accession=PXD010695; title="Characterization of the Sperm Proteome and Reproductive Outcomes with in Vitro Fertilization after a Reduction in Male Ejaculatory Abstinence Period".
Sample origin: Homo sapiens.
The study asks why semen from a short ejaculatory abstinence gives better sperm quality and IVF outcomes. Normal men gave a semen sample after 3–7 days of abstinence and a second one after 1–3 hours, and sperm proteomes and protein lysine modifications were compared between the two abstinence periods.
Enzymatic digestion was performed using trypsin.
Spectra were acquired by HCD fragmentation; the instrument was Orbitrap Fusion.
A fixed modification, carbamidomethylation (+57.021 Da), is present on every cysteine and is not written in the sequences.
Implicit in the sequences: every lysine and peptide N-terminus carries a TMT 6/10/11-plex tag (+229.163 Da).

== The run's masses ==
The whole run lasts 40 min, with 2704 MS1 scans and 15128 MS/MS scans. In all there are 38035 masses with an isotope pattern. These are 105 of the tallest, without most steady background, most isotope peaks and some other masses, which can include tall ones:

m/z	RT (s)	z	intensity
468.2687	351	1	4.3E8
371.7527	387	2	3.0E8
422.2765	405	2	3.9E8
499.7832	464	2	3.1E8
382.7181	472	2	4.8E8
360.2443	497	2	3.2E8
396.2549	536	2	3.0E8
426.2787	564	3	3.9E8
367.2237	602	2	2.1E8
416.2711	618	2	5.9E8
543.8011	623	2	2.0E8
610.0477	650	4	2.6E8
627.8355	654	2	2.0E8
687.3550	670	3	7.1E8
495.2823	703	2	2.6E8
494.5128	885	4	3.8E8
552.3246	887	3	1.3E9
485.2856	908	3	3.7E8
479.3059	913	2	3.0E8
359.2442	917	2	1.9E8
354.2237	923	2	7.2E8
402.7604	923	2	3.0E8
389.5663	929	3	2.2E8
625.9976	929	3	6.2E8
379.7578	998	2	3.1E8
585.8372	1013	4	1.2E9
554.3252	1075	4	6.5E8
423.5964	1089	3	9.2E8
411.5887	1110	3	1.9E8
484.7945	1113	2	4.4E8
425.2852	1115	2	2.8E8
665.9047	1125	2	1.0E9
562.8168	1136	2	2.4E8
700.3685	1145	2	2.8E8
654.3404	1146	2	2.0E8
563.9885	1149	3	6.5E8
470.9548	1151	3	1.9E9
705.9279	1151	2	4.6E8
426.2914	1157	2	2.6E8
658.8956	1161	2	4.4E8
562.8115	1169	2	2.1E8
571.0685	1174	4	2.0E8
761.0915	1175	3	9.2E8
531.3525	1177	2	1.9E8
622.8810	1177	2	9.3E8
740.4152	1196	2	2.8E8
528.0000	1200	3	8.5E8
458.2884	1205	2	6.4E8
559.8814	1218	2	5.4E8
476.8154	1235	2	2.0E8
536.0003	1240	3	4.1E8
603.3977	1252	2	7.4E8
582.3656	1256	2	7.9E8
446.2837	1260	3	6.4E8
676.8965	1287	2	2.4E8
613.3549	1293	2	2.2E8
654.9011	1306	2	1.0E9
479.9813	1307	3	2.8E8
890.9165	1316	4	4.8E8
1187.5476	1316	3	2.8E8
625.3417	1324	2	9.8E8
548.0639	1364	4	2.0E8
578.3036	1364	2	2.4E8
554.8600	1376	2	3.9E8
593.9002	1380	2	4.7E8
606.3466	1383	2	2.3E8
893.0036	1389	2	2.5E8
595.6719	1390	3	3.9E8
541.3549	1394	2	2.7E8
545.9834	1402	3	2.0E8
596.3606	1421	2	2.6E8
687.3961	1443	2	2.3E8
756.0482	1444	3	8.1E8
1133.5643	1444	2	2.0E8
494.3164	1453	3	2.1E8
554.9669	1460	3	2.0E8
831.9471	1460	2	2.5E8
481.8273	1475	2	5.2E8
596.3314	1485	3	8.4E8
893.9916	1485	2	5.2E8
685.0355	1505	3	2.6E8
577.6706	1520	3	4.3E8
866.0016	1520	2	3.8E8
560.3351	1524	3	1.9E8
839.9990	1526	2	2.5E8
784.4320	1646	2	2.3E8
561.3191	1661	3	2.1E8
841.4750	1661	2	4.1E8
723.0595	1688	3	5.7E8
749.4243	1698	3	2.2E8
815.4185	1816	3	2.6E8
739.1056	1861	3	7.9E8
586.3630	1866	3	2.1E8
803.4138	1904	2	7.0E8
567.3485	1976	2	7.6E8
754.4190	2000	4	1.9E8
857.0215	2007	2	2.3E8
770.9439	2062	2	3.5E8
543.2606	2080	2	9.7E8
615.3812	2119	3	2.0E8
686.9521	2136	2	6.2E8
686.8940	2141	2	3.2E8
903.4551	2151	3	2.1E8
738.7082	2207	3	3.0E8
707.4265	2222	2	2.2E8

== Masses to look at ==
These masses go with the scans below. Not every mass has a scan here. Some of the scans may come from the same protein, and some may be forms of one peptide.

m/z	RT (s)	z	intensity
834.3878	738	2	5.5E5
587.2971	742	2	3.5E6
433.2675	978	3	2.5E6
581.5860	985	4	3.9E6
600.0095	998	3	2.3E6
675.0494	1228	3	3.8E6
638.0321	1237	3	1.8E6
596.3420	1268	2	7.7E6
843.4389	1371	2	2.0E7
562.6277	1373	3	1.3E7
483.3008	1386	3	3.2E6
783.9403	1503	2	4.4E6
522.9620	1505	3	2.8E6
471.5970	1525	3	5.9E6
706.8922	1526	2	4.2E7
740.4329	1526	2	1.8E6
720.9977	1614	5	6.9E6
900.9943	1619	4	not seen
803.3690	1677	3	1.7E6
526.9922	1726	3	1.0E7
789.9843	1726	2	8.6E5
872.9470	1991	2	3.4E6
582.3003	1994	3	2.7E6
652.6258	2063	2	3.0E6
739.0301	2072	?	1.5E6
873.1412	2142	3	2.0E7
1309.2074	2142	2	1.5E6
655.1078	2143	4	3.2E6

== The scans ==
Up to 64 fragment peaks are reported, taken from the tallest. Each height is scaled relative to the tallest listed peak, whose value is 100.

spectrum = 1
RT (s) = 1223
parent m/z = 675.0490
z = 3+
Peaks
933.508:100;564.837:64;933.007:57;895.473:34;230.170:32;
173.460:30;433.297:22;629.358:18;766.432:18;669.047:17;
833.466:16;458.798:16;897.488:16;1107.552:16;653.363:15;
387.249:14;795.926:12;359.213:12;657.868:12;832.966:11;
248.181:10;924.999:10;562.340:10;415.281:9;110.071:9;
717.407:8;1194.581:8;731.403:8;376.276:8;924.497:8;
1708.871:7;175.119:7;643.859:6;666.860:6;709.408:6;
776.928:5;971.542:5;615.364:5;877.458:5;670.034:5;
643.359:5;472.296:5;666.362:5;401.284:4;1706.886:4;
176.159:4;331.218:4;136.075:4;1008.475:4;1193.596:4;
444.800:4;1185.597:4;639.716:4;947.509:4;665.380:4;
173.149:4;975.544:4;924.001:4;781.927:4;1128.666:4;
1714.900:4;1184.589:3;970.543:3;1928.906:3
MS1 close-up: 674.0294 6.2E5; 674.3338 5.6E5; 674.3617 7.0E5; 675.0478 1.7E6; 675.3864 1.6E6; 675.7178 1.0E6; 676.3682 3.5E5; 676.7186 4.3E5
Explained peaks: 230.170 intact tag, 331.218 a(1), 359.213 b(1), 376.276 y(1), 415.281 b(3)++, 433.297 y(2), 458.798 b(4)++, 472.296 b(2), 562.340 y(3), 564.837 b(6)++, 629.358 b(7)++, 657.868 b(8)++, 669.047 prec-H2O+++, 709.408 y(4), 731.403 b(9)++, 766.432 y(5), 795.926 b(10)++, 832.966 y(11)++, 833.466 y(11)++ 13C, 877.458 y(6)-H2O, 895.473 y(6), 1107.552 y(8), 1128.666 b(6), 1194.581 y(9)
Interpretation: ELKSPDEGFEGK - 99%
Protein: Glutamate carboxypeptidase 2 (FOLH1, Q04609) (or a close relative)

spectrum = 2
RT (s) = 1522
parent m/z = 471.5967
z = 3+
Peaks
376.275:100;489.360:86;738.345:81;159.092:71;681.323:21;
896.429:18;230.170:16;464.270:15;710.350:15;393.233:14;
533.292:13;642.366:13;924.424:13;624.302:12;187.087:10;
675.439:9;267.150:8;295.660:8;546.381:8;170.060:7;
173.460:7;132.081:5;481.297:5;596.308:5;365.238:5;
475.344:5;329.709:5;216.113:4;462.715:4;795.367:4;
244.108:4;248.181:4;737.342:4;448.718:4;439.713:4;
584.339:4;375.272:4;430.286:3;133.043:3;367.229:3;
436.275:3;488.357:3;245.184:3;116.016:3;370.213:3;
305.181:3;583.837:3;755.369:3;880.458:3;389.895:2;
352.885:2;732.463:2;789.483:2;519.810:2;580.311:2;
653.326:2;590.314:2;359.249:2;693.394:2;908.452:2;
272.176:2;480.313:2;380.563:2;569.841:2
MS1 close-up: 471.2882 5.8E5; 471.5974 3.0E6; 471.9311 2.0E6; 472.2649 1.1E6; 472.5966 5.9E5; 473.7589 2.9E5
Explained peaks: 133.043 imm(C(cam)), 159.092 imm(W), 216.113 internal GW-CO, 230.170 intact tag, 244.108 internal GW, 245.184 y(2)++, 329.709 y(3)-NH3++, 359.249 y(1)-NH3, 365.238 a(1), 376.275 y(1), 393.233 b(1), 436.275 a(2), 464.270 b(2), 489.360 y(2), 596.308 a(3), 624.302 b(3), 653.326 a(4), 675.439 y(3), 681.323 b(4), 710.350 a(5), 732.463 y(4), 738.345 b(5), 789.483 y(5), 896.429 a(6), 924.424 b(6)
Interpretation: YACGGWLK - 98%
Protein: Neprilysin (MME, P08473) (or a close relative)

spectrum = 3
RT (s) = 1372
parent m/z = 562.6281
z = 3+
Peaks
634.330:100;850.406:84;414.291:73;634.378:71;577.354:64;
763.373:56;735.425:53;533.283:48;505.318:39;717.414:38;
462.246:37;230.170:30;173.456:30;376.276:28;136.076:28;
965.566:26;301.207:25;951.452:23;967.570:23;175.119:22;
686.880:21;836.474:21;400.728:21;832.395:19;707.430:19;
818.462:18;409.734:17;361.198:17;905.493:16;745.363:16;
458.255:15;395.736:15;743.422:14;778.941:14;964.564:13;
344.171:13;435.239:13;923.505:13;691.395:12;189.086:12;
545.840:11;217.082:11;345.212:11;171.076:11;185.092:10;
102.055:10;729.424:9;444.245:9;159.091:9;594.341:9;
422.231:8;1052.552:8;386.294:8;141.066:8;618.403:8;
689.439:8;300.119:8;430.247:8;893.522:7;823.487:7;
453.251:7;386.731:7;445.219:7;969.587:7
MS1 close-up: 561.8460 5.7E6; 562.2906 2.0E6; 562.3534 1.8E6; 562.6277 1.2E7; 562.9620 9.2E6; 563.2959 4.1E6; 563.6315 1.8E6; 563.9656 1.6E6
Explained peaks: 102.055 imm(E), 136.076 imm(Y), 159.091 imm(W), 171.076 internal TS-H2O, 175.119 y(1), 189.086 internal TS, 217.082 internal SE, 230.170 intact tag, 301.207 b(1), 344.171 y(2)-NH3, 361.198 y(2), 386.294 a(2), 414.291 b(2), 445.219 y(3)-NH3, 462.246 y(3), 533.283 y(4), 577.354 b(3), 634.330 y(5), 634.378 b(4), 707.430 a(5), 717.414 b(5)-H2O, 735.425 b(5), 745.363 y(6)-H2O, 763.373 y(6), 818.462 b(6)-H2O, 832.395 y(7)-H2O, 836.474 b(6), 850.406 y(7), 905.493 b(7)-H2O, 923.505 b(7), 951.452 y(8), 1052.552 b(8)
Interpretation: ALYGTTSETATWR - 99%
Protein: Neprilysin (MME, P08473)

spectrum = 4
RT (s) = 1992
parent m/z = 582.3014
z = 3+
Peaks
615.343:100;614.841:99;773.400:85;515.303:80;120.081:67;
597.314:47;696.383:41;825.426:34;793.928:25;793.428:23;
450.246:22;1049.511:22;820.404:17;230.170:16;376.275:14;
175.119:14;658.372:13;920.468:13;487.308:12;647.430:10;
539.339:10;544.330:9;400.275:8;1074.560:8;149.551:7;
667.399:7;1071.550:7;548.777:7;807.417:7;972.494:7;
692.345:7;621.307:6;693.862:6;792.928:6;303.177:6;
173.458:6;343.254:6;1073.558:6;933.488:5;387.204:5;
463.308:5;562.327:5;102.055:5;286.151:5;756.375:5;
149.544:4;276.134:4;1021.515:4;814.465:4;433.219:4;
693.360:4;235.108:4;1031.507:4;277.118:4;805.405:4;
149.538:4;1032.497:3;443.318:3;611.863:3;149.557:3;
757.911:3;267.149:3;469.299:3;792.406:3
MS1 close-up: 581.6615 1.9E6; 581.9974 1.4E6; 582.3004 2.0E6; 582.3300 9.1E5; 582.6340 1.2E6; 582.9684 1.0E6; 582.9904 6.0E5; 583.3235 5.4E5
Explained peaks: 102.055 imm(E), 120.081 imm(F), 175.119 y(1), 230.170 intact tag, 276.134 internal FQ, 277.118 internal FE, 286.151 y(2)-NH3, 303.177 y(2), 343.254 b(1), 400.275 b(2), 433.219 y(3)-NH3, 450.246 y(3), 469.299 b(3)-H2O, 487.308 b(3), 544.330 b(4), 597.314 y(4), 658.372 b(5), 696.383 y(5), 756.375 b(6)-NH3, 773.400 b(6), 807.417 y(6)-H2O, 825.426 y(6), 920.468 b(7), 972.494 y(7), 1021.515 a(8), 1031.507 b(8)-H2O, 1049.511 b(8)
Interpretation: LGSGNDFEVFFQR - 99%
Protein: Glutamate carboxypeptidase 2 (FOLH1, Q04609) (or a close relative)

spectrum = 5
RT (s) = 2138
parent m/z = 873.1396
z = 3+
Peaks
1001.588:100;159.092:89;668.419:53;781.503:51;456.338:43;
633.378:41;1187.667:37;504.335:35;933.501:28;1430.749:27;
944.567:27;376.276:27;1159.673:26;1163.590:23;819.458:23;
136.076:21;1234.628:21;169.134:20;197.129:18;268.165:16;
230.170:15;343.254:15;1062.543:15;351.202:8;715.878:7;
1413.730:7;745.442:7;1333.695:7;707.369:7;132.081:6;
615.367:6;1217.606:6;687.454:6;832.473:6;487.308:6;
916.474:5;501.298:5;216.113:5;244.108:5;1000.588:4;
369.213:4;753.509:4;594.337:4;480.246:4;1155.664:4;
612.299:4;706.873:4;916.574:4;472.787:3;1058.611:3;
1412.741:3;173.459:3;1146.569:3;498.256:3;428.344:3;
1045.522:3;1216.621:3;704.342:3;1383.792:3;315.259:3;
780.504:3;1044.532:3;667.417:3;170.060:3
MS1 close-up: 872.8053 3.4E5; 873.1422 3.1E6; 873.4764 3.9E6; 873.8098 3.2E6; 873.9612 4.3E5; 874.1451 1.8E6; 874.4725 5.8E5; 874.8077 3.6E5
Explained peaks: 136.076 imm(Y), 159.092 imm(W), 169.134 internal PV-CO, 197.129 internal PV, 216.113 internal GW-CO, 230.170 intact tag, 244.108 internal GW, 268.165 internal PVA, 315.259 a(1), 343.254 b(1), 369.213 internal PVAT, 376.276 y(1), 428.344 a(2), 456.338 b(2), 487.308 y(2)-NH3, 498.256 internal PVATE, 504.335 y(2), 612.299 internal PVATEN, 615.367 y(3)-H2O, 633.378 y(3), 668.419 b(4), 706.873 y(10)-H2O++, 707.369 y(10)-NH3++, 715.878 y(10)++, 753.509 a(5), 781.503 b(5), 819.458 y(4), 916.474 y(5)-NH3, 916.574 a(6), 933.501 y(5), 944.567 b(6), 1001.588 b(7), 1044.532 y(6)-H2O, 1045.522 y(6)-NH3, 1062.543 y(6), 1146.569 y(7)-NH3, 1159.673 a(8), 1163.590 y(7), 1187.667 b(8), 1216.621 y(8)-H2O, 1217.606 y(8)-NH3, 1234.628 y(8), 1333.695 y(9), 1383.792 b(10), 1412.741 y(10)-H2O, 1413.730 y(10)-NH3, 1430.749 y(10)
Interpretation: LLPDIYGWPVATENWEQK - 99%
Protein: Neprilysin (MME, P08473)

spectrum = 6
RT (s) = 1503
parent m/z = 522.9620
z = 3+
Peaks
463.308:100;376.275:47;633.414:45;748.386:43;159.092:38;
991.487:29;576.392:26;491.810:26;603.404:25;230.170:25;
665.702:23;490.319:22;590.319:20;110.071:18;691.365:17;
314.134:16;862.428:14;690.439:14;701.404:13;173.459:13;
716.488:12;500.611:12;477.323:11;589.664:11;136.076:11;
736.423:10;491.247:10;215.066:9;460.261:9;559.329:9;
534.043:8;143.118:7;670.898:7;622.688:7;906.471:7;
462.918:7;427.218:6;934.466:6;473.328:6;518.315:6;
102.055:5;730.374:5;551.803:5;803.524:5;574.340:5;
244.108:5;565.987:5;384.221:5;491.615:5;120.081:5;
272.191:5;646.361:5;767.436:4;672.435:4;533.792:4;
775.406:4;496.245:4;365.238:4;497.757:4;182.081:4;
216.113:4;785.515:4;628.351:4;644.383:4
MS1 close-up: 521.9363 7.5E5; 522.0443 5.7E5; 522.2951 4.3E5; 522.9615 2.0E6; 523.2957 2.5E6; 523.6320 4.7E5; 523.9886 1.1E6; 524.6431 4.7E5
Explained peaks: 159.092 imm(W), 216.113 internal GW-CO, 230.170 intact tag, 244.108 internal GW, 376.275 y(1), 463.308 y(2), 491.247 b(2), 576.392 y(3), 590.319 b(3), 633.414 y(4), 691.365 b(4), 730.374 b(5)-H2O, 748.386 b(5), 906.471 a(6), 934.466 b(6), 991.487 b(7)
Interpretation: CTVTGWGLSK - 99%
Protein: Probable threonine protease PRSS50 (PRSS50, Q9UI38)

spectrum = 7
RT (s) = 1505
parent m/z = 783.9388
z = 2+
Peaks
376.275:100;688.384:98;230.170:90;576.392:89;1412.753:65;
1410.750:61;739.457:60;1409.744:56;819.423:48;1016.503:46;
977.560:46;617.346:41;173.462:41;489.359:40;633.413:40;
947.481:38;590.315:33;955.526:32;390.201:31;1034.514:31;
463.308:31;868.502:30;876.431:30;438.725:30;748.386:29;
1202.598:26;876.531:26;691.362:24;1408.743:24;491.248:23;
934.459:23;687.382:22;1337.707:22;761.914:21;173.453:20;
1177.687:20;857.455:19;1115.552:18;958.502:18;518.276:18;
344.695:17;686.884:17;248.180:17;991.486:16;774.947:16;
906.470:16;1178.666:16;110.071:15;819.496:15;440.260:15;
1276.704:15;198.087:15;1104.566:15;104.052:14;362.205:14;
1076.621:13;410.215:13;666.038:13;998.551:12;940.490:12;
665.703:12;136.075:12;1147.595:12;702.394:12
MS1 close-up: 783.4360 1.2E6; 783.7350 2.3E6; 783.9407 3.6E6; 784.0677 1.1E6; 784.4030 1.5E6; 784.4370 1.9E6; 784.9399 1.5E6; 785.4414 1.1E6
Same neutral mass as scan 6, in a different charge state and at about the same time. Recurring here: scan 6's b(4), b(5), b(6), b(7), y(1), y(2), y(3) and y(4).
Explained peaks: 230.170 intact tag, 362.205 a(1), 376.275 y(1), 390.201 b(1), 463.308 y(2), 491.248 b(2), 576.392 y(3), 590.315 b(3), 633.413 y(4), 691.362 b(4), 748.386 b(5), 819.496 y(5), 906.470 a(6), 934.459 b(6), 977.560 y(7), 991.486 b(7), 1076.621 y(8), 1104.566 b(8), 1177.687 y(9)
Interpretation: CTVTGWGLSK - 99%
Protein: Probable threonine protease PRSS50 (PRSS50, Q9UI38)

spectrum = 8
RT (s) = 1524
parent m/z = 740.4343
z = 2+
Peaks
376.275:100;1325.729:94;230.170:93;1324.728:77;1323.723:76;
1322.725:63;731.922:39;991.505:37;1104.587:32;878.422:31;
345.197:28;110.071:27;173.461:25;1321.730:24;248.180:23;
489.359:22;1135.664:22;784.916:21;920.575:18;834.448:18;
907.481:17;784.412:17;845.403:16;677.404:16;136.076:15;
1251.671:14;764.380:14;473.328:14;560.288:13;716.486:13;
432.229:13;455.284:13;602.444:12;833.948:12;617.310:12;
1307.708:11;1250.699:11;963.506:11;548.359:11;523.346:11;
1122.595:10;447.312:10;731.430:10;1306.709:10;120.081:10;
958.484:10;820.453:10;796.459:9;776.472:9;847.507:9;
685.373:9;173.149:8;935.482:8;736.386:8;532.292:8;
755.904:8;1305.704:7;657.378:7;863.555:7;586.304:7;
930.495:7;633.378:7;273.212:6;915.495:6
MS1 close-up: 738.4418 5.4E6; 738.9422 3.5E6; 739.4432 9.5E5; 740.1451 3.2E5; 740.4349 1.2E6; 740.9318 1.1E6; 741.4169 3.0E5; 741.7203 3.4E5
Explained peaks: 120.081 imm(F), 230.170 intact tag, 345.197 b(1), 376.275 y(1), 432.229 b(2), 489.359 y(2), 532.292 a(3), 560.288 b(3), 602.444 y(3), 617.310 b(4), 716.486 y(4), 731.430 prec-H2O++, 731.922 prec-NH3++, 736.386 a(5), 764.380 b(5), 863.555 y(5), 878.422 b(6), 920.575 y(6), 963.506 a(7), 991.505 b(7), 1104.587 b(8), 1135.664 y(8)
Interpretation: DSQGFNLIK - 99%
Protein: Cation channel sperm-associated auxiliary subunit beta (CATSPERB, Q9H7T0)

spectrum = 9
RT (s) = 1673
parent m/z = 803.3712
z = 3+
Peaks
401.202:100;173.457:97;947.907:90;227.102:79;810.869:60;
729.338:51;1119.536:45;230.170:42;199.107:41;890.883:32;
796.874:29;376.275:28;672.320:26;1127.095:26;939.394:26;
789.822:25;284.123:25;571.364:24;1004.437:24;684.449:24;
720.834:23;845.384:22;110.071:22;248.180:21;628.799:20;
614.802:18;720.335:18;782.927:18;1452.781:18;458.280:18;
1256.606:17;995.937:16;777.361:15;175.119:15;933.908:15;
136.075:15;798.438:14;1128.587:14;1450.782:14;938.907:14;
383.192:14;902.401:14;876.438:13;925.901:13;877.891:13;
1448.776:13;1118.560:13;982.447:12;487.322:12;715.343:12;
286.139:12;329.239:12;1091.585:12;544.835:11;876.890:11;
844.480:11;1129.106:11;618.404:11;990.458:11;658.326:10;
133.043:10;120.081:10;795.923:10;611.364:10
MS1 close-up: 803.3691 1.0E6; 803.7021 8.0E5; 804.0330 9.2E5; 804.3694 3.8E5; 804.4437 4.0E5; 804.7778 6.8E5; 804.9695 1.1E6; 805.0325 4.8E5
Explained peaks: 110.071 imm(H), 133.043 imm(C(cam)), 136.075 imm(Y), 199.107 internal PE-CO, 227.102 internal PE, 230.170 intact tag, 284.123 internal PEG, 286.139 y(3)-H2O, 329.239 b(1), 383.192 y(4)-H2O, 401.202 y(4), 458.280 b(2), 571.364 b(3), 628.799 b(8)++, 672.320 b(9)++, 684.449 b(4), 720.335 b(10)-H2O++, 720.834 b(10)-H2O++ 13C, 729.338 b(10)++, 810.869 b(11)++, 844.480 b(5), 890.883 b(12)++, 938.907 b(13)-H2O++, 939.394 b(13)-NH3++, 947.907 b(13)++, 995.937 b(14)-NH3++, 1004.437 b(14)++, 1119.536 b(7), 1256.606 b(8)
Interpretation: VELICCDHSNYCNLPEGV - 99%
Protein: Prostate and testis expressed protein 2 (PATE2, Q6UY27)
Likely also present: EMTADVIELK, charge 2, m/z 803.96; its peaks: 376.275 y(1), 618.404 y(3), 777.361 b(5), 876.438 b(6), 1118.560 b(8)

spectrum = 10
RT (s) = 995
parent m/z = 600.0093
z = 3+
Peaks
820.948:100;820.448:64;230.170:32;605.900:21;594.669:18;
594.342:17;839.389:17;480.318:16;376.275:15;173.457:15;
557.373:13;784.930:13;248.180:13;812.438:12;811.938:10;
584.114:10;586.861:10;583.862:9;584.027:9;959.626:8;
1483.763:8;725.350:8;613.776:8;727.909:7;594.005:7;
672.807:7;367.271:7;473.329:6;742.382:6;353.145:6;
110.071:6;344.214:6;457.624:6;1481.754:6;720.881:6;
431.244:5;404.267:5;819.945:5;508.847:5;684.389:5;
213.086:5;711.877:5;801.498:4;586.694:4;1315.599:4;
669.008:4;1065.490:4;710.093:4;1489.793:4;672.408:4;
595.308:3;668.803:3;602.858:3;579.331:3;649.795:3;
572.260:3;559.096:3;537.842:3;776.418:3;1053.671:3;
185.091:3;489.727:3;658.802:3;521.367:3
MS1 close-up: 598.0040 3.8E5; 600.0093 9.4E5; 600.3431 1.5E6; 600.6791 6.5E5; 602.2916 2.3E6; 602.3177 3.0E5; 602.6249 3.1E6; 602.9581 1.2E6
Explained peaks: 230.170 intact tag, 344.214 b(1), 367.271 y(2)++, 376.275 y(1), 431.244 b(2), 480.318 y(4)++, 594.005 prec-H2O+++, 594.342 prec-NH3+++, 602.858 y(6)++, 684.389 y(7)++, 711.877 b(8)++, 725.350 b(4), 727.909 y(8)++, 839.389 b(5), 959.626 y(4), 1065.490 b(7)
Interpretation: NSYMNPEKK - 99%
Protein: Neprilysin (MME, P08473)

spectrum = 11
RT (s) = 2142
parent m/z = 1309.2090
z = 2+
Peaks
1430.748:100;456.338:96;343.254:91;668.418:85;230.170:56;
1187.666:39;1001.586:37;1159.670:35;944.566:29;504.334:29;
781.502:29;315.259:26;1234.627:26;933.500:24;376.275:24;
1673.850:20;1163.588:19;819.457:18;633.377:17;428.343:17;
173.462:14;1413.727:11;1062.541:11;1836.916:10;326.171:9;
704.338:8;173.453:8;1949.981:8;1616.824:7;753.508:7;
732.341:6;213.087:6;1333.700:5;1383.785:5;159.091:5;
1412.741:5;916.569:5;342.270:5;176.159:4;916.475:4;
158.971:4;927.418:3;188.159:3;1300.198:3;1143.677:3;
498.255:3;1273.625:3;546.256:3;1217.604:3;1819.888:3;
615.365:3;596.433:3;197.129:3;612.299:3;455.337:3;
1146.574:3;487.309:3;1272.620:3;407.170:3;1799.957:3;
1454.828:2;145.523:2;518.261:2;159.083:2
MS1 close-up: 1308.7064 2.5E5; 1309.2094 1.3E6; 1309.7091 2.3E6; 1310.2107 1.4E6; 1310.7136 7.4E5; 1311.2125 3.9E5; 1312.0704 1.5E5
Same neutral mass as scan 5, at another charge and at about the same time. The peaks in common include that scan's y(3), y(4), y(5), y(6), y(7), y(8), y(9) and y(10).
Explained peaks: 159.091 imm(W), 197.129 internal PV, 213.087 internal PD, 230.170 intact tag, 315.259 a(1), 326.171 internal LPD, 343.254 b(1), 376.275 y(1), 407.170 internal YGW, 428.343 a(2), 456.338 b(2), 487.309 y(2)-NH3, 498.255 internal PVATE, 504.334 y(2), 546.256 internal PDIYG, 612.299 internal PVATEN, 615.365 y(3)-H2O, 633.377 y(3), 668.418 b(4), 753.508 a(5), 781.502 b(5), 819.457 y(4), 916.475 y(5)-NH3, 916.569 a(6), 933.500 y(5), 944.566 b(6), 1001.586 b(7), 1062.541 y(6), 1159.670 a(8), 1163.588 y(7), 1187.666 b(8), 1217.604 y(8)-NH3, 1234.627 y(8), 1300.198 prec-H2O++, 1333.700 y(9), 1383.785 b(10), 1412.741 y(10)-H2O, 1413.727 y(10)-NH3, 1430.748 y(10), 1454.828 b(11), 1616.824 y(11), 1673.850 y(12), 1819.888 y(13)-NH3, 1836.916 y(13), 1949.981 y(14)
Interpretation: LLPDIYGWPVATENWEQK - 99%
Protein: Neprilysin (MME, P08473)

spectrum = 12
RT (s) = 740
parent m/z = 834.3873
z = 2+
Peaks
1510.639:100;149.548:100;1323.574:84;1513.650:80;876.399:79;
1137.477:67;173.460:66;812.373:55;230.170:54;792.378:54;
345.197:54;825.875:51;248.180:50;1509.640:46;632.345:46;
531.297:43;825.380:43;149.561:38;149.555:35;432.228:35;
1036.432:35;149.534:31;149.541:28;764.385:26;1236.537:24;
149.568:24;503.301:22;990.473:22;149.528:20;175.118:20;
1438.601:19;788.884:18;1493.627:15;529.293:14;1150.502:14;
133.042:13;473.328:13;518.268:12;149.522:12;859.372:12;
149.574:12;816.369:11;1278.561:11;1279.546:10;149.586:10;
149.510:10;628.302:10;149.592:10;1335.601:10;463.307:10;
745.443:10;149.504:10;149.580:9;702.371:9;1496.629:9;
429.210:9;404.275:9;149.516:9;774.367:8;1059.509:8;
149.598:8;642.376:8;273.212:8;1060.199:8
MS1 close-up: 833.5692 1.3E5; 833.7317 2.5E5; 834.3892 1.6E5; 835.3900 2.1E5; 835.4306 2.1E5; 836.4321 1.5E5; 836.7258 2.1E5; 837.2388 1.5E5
Explained peaks: 133.042 imm(C(cam)), 175.118 y(1), 230.170 intact tag, 345.197 b(1), 432.228 b(2), 503.301 a(3), 518.268 y(5), 531.297 b(3), 632.345 b(4), 764.385 a(5), 774.367 b(5)-H2O, 792.378 b(5), 825.380 prec-H2O++, 825.875 prec-NH3++, 859.372 y(8)-NH3, 876.399 y(8), 990.473 b(7), 1036.432 y(9), 1137.477 y(10), 1150.502 b(8), 1236.537 y(11), 1278.561 b(9), 1323.574 y(12), 1335.601 b(10)
Interpretation: DSVTCPTCQGTGR - 99%
Protein: Transmembrane protein 106B (TMEM106B, Q9NUM4)

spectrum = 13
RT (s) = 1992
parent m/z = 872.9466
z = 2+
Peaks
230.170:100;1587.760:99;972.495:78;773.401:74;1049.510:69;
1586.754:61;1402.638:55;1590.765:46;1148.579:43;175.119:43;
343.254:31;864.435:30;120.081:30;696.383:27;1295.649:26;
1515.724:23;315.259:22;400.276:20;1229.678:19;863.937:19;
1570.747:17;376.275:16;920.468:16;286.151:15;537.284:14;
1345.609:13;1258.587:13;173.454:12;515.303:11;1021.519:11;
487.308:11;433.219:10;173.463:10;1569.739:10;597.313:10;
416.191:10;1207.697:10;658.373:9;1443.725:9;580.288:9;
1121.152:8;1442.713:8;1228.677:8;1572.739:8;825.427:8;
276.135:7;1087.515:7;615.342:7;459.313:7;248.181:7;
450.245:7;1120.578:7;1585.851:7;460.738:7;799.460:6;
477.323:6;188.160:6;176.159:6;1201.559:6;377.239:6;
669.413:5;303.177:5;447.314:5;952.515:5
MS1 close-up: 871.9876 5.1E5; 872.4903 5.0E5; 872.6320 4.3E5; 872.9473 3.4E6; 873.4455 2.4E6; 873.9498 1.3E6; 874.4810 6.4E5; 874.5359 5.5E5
The same neutral mass as scan 4, in a different charge state and at about the same time. Shared peaks include scan 4's b(8), y(1), y(2), y(3), y(4), y(5), y(6) and y(7).
Explained peaks: 120.081 imm(F), 175.119 y(1), 230.170 intact tag, 276.135 internal FQ, 286.151 y(2)-NH3, 303.177 y(2), 315.259 a(1), 343.254 b(1), 400.276 b(2), 433.219 y(3)-NH3, 450.245 y(3), 459.313 a(3), 487.308 b(3), 580.288 y(4)-NH3, 597.313 y(4), 658.373 b(5), 696.383 y(5), 773.401 b(6), 825.427 y(6), 863.937 prec-H2O++, 864.435 prec-NH3++, 920.468 b(7), 972.495 y(7), 1021.519 a(8), 1049.510 b(8), 1087.515 y(8), 1120.578 a(9), 1148.579 b(9), 1201.559 y(9), 1258.587 y(10), 1295.649 b(10), 1345.609 y(11), 1402.638 y(12), 1442.713 b(11), 1443.725 b(11) 13C
Interpretation: LGSGNDFEVFFQR - 99%
Protein: Glutamate carboxypeptidase 2 (FOLH1, Q04609) (or a close relative)

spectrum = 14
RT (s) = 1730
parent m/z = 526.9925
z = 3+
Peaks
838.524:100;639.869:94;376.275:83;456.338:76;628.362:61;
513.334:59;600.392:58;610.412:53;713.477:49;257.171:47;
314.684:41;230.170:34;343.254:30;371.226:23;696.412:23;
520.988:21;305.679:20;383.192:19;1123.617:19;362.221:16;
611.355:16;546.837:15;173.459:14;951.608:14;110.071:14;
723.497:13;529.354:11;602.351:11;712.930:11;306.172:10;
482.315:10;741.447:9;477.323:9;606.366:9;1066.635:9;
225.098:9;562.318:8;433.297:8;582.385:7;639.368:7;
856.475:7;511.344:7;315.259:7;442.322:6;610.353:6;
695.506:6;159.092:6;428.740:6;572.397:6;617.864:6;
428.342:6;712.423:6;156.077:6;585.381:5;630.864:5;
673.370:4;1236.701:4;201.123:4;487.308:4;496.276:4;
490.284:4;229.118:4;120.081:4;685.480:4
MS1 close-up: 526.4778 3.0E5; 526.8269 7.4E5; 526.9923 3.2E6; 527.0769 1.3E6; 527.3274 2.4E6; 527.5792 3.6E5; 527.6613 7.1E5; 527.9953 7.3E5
Explained peaks: 110.071 imm(H), 201.123 internal LD-CO, 229.118 internal LD, 230.170 intact tag, 257.171 y(2)++, 306.172 y(3)-NH3++, 314.684 y(3)++, 315.259 a(1), 343.254 b(1), 371.226 y(4)++, 376.275 y(1), 383.192 internal PGLD, 428.342 a(2), 428.740 y(5)++, 456.338 b(2), 496.276 internal PGLDL, 513.334 y(2), 520.988 prec-H2O+++, 562.318 y(8)++, 602.351 b(9)++, 610.353 y(9)-NH3++, 610.412 b(4), 628.362 y(3), 695.506 a(5), 723.497 b(5), 741.447 y(4), 838.524 b(6), 856.475 y(5), 951.608 b(7), 1066.635 b(8)
Interpretation: LLPGLDLN[Deamidated]HK - 99%
Protein: Neprilysin (MME, P08473)

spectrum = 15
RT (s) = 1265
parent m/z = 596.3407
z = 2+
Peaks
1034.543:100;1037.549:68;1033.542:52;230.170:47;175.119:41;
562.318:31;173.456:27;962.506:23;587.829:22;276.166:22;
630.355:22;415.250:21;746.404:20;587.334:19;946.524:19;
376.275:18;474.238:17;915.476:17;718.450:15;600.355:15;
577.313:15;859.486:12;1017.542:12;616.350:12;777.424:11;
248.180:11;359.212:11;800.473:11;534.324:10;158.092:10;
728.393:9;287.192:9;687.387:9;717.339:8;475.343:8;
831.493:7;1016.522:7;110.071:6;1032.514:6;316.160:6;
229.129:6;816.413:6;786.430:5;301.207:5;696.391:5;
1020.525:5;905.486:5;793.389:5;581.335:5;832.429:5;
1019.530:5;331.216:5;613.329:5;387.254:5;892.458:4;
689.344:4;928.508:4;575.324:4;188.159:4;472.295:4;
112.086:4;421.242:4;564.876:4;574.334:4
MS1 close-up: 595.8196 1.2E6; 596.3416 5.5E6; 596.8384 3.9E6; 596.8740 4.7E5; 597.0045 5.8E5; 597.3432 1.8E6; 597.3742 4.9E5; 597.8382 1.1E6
Explained peaks: 112.086 imm(R-NH3), 158.092 y(1)-NH3, 175.119 y(1), 229.129 y(2)-NH3, 230.170 intact tag, 287.192 b(1), 316.160 y(3)-NH3, 387.254 a(2), 415.250 b(2), 534.324 a(3), 562.318 b(3), 587.334 prec-H2O++, 587.829 prec-NH3++, 613.329 y(6)-NH3, 630.355 y(6), 728.393 b(5)-H2O, 746.404 b(5), 777.424 y(7), 831.493 a(6), 859.486 b(6), 905.486 y(8), 928.508 b(7)-H2O, 946.524 b(7)
Interpretation: GQFPSLSAR - 99%
Protein: Cilia- and flagella-associated protein 410 (CFAP410, O43822)
Likely also present: AVTDAIMSR, charge 2, m/z 596.83; its peaks: 577.313 y(5), 616.350 b(4), 687.387 b(5), 793.389 y(7), 800.473 b(6), 892.458 y(8)

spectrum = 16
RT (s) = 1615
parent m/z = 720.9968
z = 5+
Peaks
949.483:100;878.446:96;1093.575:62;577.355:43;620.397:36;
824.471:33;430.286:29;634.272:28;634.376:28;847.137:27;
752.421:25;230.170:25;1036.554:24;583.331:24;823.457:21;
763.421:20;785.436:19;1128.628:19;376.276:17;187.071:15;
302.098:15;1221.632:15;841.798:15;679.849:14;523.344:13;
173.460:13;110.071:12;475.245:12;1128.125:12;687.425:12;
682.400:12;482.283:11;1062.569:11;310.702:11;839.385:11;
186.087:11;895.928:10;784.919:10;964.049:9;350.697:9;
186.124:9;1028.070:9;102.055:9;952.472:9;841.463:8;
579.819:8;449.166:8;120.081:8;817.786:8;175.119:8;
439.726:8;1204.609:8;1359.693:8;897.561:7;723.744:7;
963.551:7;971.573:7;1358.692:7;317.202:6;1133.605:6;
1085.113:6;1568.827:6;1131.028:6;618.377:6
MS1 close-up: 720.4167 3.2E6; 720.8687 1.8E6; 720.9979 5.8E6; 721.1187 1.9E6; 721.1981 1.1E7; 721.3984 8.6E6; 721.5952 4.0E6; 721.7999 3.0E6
Explained peaks: 102.055 imm(E), 110.071 imm(H), 120.081 imm(F), 175.119 y(1), 186.087 internal AN, 187.071 internal GE, 230.170 intact tag, 302.098 internal GED, 317.202 b(1), 430.286 b(2), 449.166 internal FGED, 482.283 y(4), 577.355 b(3), 583.331 y(5), 634.376 b(4), 679.849 y(13)++, 682.400 y(6), 687.425 internal SIEK, 752.421 y(19)+++, 763.421 b(5), 784.919 y(15)++, 785.436 y(20)+++, 823.457 y(21)+++, 824.471 y(8), 847.137 y(22)+++, 878.446 b(6), 949.483 b(7), 963.551 y(16)++, 964.049 y(16)++ 13C, 1028.070 y(17)++, 1036.554 y(10), 1062.569 b(8), 1093.575 y(11), 1128.125 y(19)++, 1128.628 y(19)++ 13C, 1133.605 b(9), 1204.609 y(12)-NH3, 1221.632 y(12), 1358.692 y(13), 1359.693 y(13) 13C, 1568.827 y(15)
Interpretation: SIFGEDALANVSIEKPIHQGPDAAVTGHIR - 99%
Protein: Coatomer subunit beta (COPB1, P53618)

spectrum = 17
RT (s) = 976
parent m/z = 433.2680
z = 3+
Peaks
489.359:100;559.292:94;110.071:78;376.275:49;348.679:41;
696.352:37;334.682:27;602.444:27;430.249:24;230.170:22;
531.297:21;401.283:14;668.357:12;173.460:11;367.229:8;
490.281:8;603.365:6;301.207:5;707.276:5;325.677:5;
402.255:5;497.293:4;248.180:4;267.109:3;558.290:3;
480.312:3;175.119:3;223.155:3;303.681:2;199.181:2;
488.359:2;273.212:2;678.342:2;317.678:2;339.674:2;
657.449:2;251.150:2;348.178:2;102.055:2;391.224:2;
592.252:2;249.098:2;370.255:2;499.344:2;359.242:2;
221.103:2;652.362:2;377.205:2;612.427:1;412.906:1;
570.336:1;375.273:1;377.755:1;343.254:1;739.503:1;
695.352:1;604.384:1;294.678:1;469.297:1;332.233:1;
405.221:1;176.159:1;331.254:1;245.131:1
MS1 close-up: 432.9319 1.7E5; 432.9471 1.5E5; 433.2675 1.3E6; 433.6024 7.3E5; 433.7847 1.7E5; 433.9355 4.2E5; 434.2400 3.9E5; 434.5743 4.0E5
Explained peaks: 102.055 imm(E), 110.071 imm(H), 223.155 internal HI-CO, 230.170 intact tag, 249.098 internal EH-H2O, 251.150 internal HI, 267.109 internal EH, 273.212 a(1), 301.207 b(1), 339.674 b(4)-H2O++, 348.679 b(4)++, 370.255 y(4)++, 376.275 y(1), 402.255 a(2), 405.221 b(5)++, 430.249 b(2), 489.359 y(2), 531.297 a(3), 559.292 b(3), 602.444 y(3), 668.357 a(4), 678.342 b(4)-H2O, 696.352 b(4), 739.503 y(4)
Interpretation: AEEHILK - 99%
Protein: Interferon-induced helicase C domain-containing protein 1 (IFIH1, Q9BYX4)

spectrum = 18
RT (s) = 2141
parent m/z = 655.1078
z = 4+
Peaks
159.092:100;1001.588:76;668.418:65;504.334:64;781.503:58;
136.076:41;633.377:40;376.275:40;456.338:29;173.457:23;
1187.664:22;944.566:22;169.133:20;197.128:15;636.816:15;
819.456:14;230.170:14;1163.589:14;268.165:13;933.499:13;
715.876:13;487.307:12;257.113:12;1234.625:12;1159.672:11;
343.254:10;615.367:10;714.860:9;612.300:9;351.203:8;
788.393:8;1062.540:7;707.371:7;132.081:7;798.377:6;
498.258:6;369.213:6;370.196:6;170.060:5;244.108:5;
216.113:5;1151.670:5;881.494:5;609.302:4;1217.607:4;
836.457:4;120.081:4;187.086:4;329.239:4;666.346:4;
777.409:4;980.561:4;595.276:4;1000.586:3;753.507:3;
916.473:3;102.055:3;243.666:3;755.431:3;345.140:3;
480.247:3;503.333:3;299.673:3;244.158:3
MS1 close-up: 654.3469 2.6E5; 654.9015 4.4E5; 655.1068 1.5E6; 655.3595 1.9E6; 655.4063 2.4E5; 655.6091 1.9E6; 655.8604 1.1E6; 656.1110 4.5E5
Same neutral mass as scan 11, in a different charge state and at about the same time. The peaks in common include that scan's y(1), y(2), y(3), y(4), y(5), y(6), y(7) and y(8).
Explained peaks: 102.055 imm(E), 136.076 imm(Y), 159.092 imm(W), 169.133 internal PV-CO, 197.128 internal PV, 216.113 internal GW-CO, 230.170 intact tag, 244.108 internal GW, 244.158 y(2)-NH3++, 268.165 internal PVA, 343.254 b(1), 345.140 internal TEN, 369.213 internal PVAT, 376.275 y(1), 456.338 b(2), 487.307 y(2)-NH3, 498.258 internal PVATE, 504.334 y(2), 609.302 y(8)-NH3++, 612.300 internal PVATEN, 615.367 y(3)-H2O, 633.377 y(3), 668.418 b(4), 707.371 y(10)-NH3++, 715.876 y(10)++, 753.507 a(5), 781.503 b(5), 819.456 y(4), 916.473 y(5)-NH3, 933.499 y(5), 944.566 b(6), 1001.588 b(7), 1062.540 y(6), 1159.672 a(8), 1163.589 y(7), 1187.664 b(8), 1217.607 y(8)-NH3, 1234.625 y(8)
Interpretation: LLPDIYGWPVATENWEQK - 99%
Protein: Neprilysin (MME, P08473)

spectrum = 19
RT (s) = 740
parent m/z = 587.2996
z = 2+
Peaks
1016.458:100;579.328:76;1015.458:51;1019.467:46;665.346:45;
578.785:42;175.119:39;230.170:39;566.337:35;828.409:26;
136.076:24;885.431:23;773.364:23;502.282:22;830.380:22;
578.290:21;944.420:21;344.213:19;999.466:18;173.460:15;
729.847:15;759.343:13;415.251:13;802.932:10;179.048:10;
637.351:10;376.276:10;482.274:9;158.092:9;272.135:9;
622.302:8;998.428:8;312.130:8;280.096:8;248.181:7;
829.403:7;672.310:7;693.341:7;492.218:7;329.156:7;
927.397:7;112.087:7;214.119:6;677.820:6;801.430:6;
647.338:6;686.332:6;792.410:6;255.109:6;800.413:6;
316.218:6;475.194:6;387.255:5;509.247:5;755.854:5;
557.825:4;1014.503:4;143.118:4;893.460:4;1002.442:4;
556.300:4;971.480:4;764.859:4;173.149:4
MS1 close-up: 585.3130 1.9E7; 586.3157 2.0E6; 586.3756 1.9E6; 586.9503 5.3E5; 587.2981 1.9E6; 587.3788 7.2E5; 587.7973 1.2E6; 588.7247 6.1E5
Explained peaks: 112.087 imm(R-NH3), 136.076 imm(Y), 158.092 y(1)-NH3, 175.119 y(1), 230.170 intact tag, 272.135 y(2)-NH3, 316.218 a(1), 329.156 y(3)-NH3, 344.213 b(1), 387.255 a(2), 415.251 b(2), 492.218 y(4)-NH3, 502.282 b(3), 509.247 y(4), 578.290 prec-H2O++, 578.785 prec-NH3++, 637.351 a(4), 647.338 b(4)-H2O, 665.346 b(4), 672.310 y(5), 759.343 y(6), 800.413 a(5), 828.409 b(5), 830.380 y(7), 885.431 b(6), 971.480 a(7), 999.466 b(7)
Interpretation: NASYYGNR - 90%
Protein: DnaJ homolog subfamily C member 7 (DNAJC7, Q99615)

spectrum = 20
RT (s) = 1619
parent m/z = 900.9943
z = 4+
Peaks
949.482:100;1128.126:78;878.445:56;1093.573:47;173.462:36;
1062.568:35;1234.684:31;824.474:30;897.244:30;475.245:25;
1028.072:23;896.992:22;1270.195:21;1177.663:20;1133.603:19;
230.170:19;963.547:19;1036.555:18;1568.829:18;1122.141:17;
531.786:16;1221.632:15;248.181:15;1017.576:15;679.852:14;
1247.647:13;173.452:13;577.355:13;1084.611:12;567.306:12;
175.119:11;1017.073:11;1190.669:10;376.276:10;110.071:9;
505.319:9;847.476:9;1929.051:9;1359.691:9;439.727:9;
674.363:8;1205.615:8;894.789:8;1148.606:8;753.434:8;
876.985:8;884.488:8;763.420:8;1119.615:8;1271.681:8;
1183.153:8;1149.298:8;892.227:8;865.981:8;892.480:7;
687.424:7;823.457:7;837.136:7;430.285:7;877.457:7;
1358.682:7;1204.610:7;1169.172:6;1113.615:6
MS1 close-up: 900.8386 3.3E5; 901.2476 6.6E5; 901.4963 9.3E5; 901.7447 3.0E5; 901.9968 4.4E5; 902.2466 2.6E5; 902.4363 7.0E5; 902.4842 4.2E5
Same neutral mass as scan 16, in a different charge state and at about the same time. The peaks in common include that scan's y(12), y(13), y(13)++, y(15), y(16)++, y(17)++, y(19)++ and y(21)+++.
Explained peaks: 110.071 imm(H), 175.119 y(1), 230.170 intact tag, 430.285 b(2), 577.355 b(3), 679.852 y(13)++, 687.424 internal SIEK, 753.434 y(7), 763.420 b(5), 823.457 y(21)+++, 824.474 y(8), 878.445 b(6), 949.482 b(7), 963.547 y(16)++, 1017.073 b(15)++, 1017.576 b(15)++ 13C, 1028.072 y(17)++, 1036.555 y(10), 1062.568 b(8), 1084.611 y(18)++, 1093.573 y(11), 1113.615 b(17)-NH3++, 1119.615 y(19)-NH3++, 1122.141 b(17)++, 1128.126 y(19)++, 1133.603 b(9), 1177.663 y(20)++, 1190.669 b(18)++, 1204.610 y(12)-NH3, 1205.615 y(12)-NH3 13C, 1221.632 y(12), 1234.684 y(21)++, 1247.647 b(10), 1270.195 y(22)++, 1358.682 y(13), 1359.691 y(13) 13C, 1568.829 y(15)
Interpretation: SIFGEDALANVSIEKPIHQGPDAAVTGHIR - 99%
Protein: Coatomer subunit beta (COPB1, P53618)

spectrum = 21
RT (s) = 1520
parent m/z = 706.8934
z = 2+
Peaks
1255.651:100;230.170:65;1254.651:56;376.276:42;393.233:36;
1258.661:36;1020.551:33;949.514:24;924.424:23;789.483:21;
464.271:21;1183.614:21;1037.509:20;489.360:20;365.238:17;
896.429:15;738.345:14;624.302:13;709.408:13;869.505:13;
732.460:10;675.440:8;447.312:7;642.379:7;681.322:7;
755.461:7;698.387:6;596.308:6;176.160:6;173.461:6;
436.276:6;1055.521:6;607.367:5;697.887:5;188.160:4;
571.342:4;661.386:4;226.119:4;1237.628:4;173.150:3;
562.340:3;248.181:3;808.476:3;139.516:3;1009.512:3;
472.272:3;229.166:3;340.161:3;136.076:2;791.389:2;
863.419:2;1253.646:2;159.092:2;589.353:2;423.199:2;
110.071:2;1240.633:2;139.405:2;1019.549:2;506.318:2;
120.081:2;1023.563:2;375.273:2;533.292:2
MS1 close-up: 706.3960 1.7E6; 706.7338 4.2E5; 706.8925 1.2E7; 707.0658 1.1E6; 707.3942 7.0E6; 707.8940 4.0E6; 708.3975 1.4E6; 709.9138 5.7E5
Same neutral mass as scan 2, in a different charge state and at about the same time. Shared peaks include that scan's b(4), b(5), b(6), y(1), y(2), y(3), y(4) and y(5).
Explained peaks: 136.076 imm(Y), 159.092 imm(W), 230.170 intact tag, 365.238 a(1), 376.276 y(1), 393.233 b(1), 436.276 a(2), 464.271 b(2), 489.360 y(2), 596.308 a(3), 624.302 b(3), 675.440 y(3), 681.322 b(4), 697.887 prec-H2O++, 698.387 prec-H2O++ 13C, 732.460 y(4), 738.345 b(5), 789.483 y(5), 896.429 a(6), 924.424 b(6), 949.514 y(6), 1009.512 a(7), 1020.551 y(7), 1037.509 b(7)
Interpretation: YACGGWLK - 98%
Protein: Neprilysin (MME, P08473) (or a close relative)
Likely also present: NQVALNPQNTVFDAK, charge 3, m/z 706.40; its peaks: 447.312 y(2), 472.272 b(2), 562.340 y(3), 571.342 b(3), 642.379 b(4), 709.408 y(4), 755.461 b(5), 808.476 y(5), 869.505 b(6), 1023.563 y(7)

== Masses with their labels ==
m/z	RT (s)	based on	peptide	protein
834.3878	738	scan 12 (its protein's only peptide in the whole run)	DSVTCPTCQGTGR	TMEM106B (rests on one peptide)
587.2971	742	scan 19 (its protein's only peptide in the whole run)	NASYYGNR	DNAJC7 (rests on one peptide)
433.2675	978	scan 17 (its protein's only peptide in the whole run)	AEEHILK	IFIH1 (rests on one peptide)
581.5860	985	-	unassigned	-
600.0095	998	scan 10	NSYMNPEKK	MME
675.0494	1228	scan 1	ELKSPDEGFEGK	FOLH1 (or a close relative)
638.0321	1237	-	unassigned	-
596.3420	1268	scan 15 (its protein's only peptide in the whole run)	GQFPSLSAR	CFAP410 (rests on one peptide)
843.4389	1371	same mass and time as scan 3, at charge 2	ALYGTTSETATWR	MME
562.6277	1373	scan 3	ALYGTTSETATWR	MME
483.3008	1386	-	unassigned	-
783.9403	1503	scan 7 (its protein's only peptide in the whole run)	CTVTGWGLSK	PRSS50 (rests on one peptide)
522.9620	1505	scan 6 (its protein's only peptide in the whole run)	CTVTGWGLSK	PRSS50 (rests on one peptide)
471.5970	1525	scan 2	YACGGWLK	MME (or a close relative)
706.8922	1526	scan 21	YACGGWLK	MME (or a close relative)
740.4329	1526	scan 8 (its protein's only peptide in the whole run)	DSQGFNLIK	CATSPERB (rests on one peptide)
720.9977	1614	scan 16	SIFGEDALANVSIEKPIHQGPDAAVTGHIR	COPB1
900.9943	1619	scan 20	SIFGEDALANVSIEKPIHQGPDAAVTGHIR	COPB1
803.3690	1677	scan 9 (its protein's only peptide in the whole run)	VELICCDHSNYCNLPEGV	PATE2 (rests on one peptide)
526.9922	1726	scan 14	LLPGLDLN[Deamidated]HK	MME
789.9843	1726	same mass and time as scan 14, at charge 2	LLPGLDLN[Deamidated]HK	MME
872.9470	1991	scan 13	LGSGNDFEVFFQR	FOLH1 (or a close relative)
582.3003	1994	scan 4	LGSGNDFEVFFQR	FOLH1 (or a close relative)
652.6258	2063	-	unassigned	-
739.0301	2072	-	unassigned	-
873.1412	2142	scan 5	LLPDIYGWPVATENWEQK	MME
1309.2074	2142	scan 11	LLPDIYGWPVATENWEQK	MME
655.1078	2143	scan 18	LLPDIYGWPVATENWEQK	MME

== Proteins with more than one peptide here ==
- Scans 1, 4 and 13: 2 peptides of Glutamate carboxypeptidase 2 (FOLH1, Q04609). These scans cover residues 480-491 and 515-527 of its 750 residues. Each could also come from a close relative.
- Scans 2, 3, 5, 10, 11, 14, 18 and 21: 5 peptides of Neprilysin (MME, P08473). These scans cover residues 86-93, 160-177, 397-409, 674-683 and 738-746 of its 750 residues. 1 of the peptides could also come from a close relative.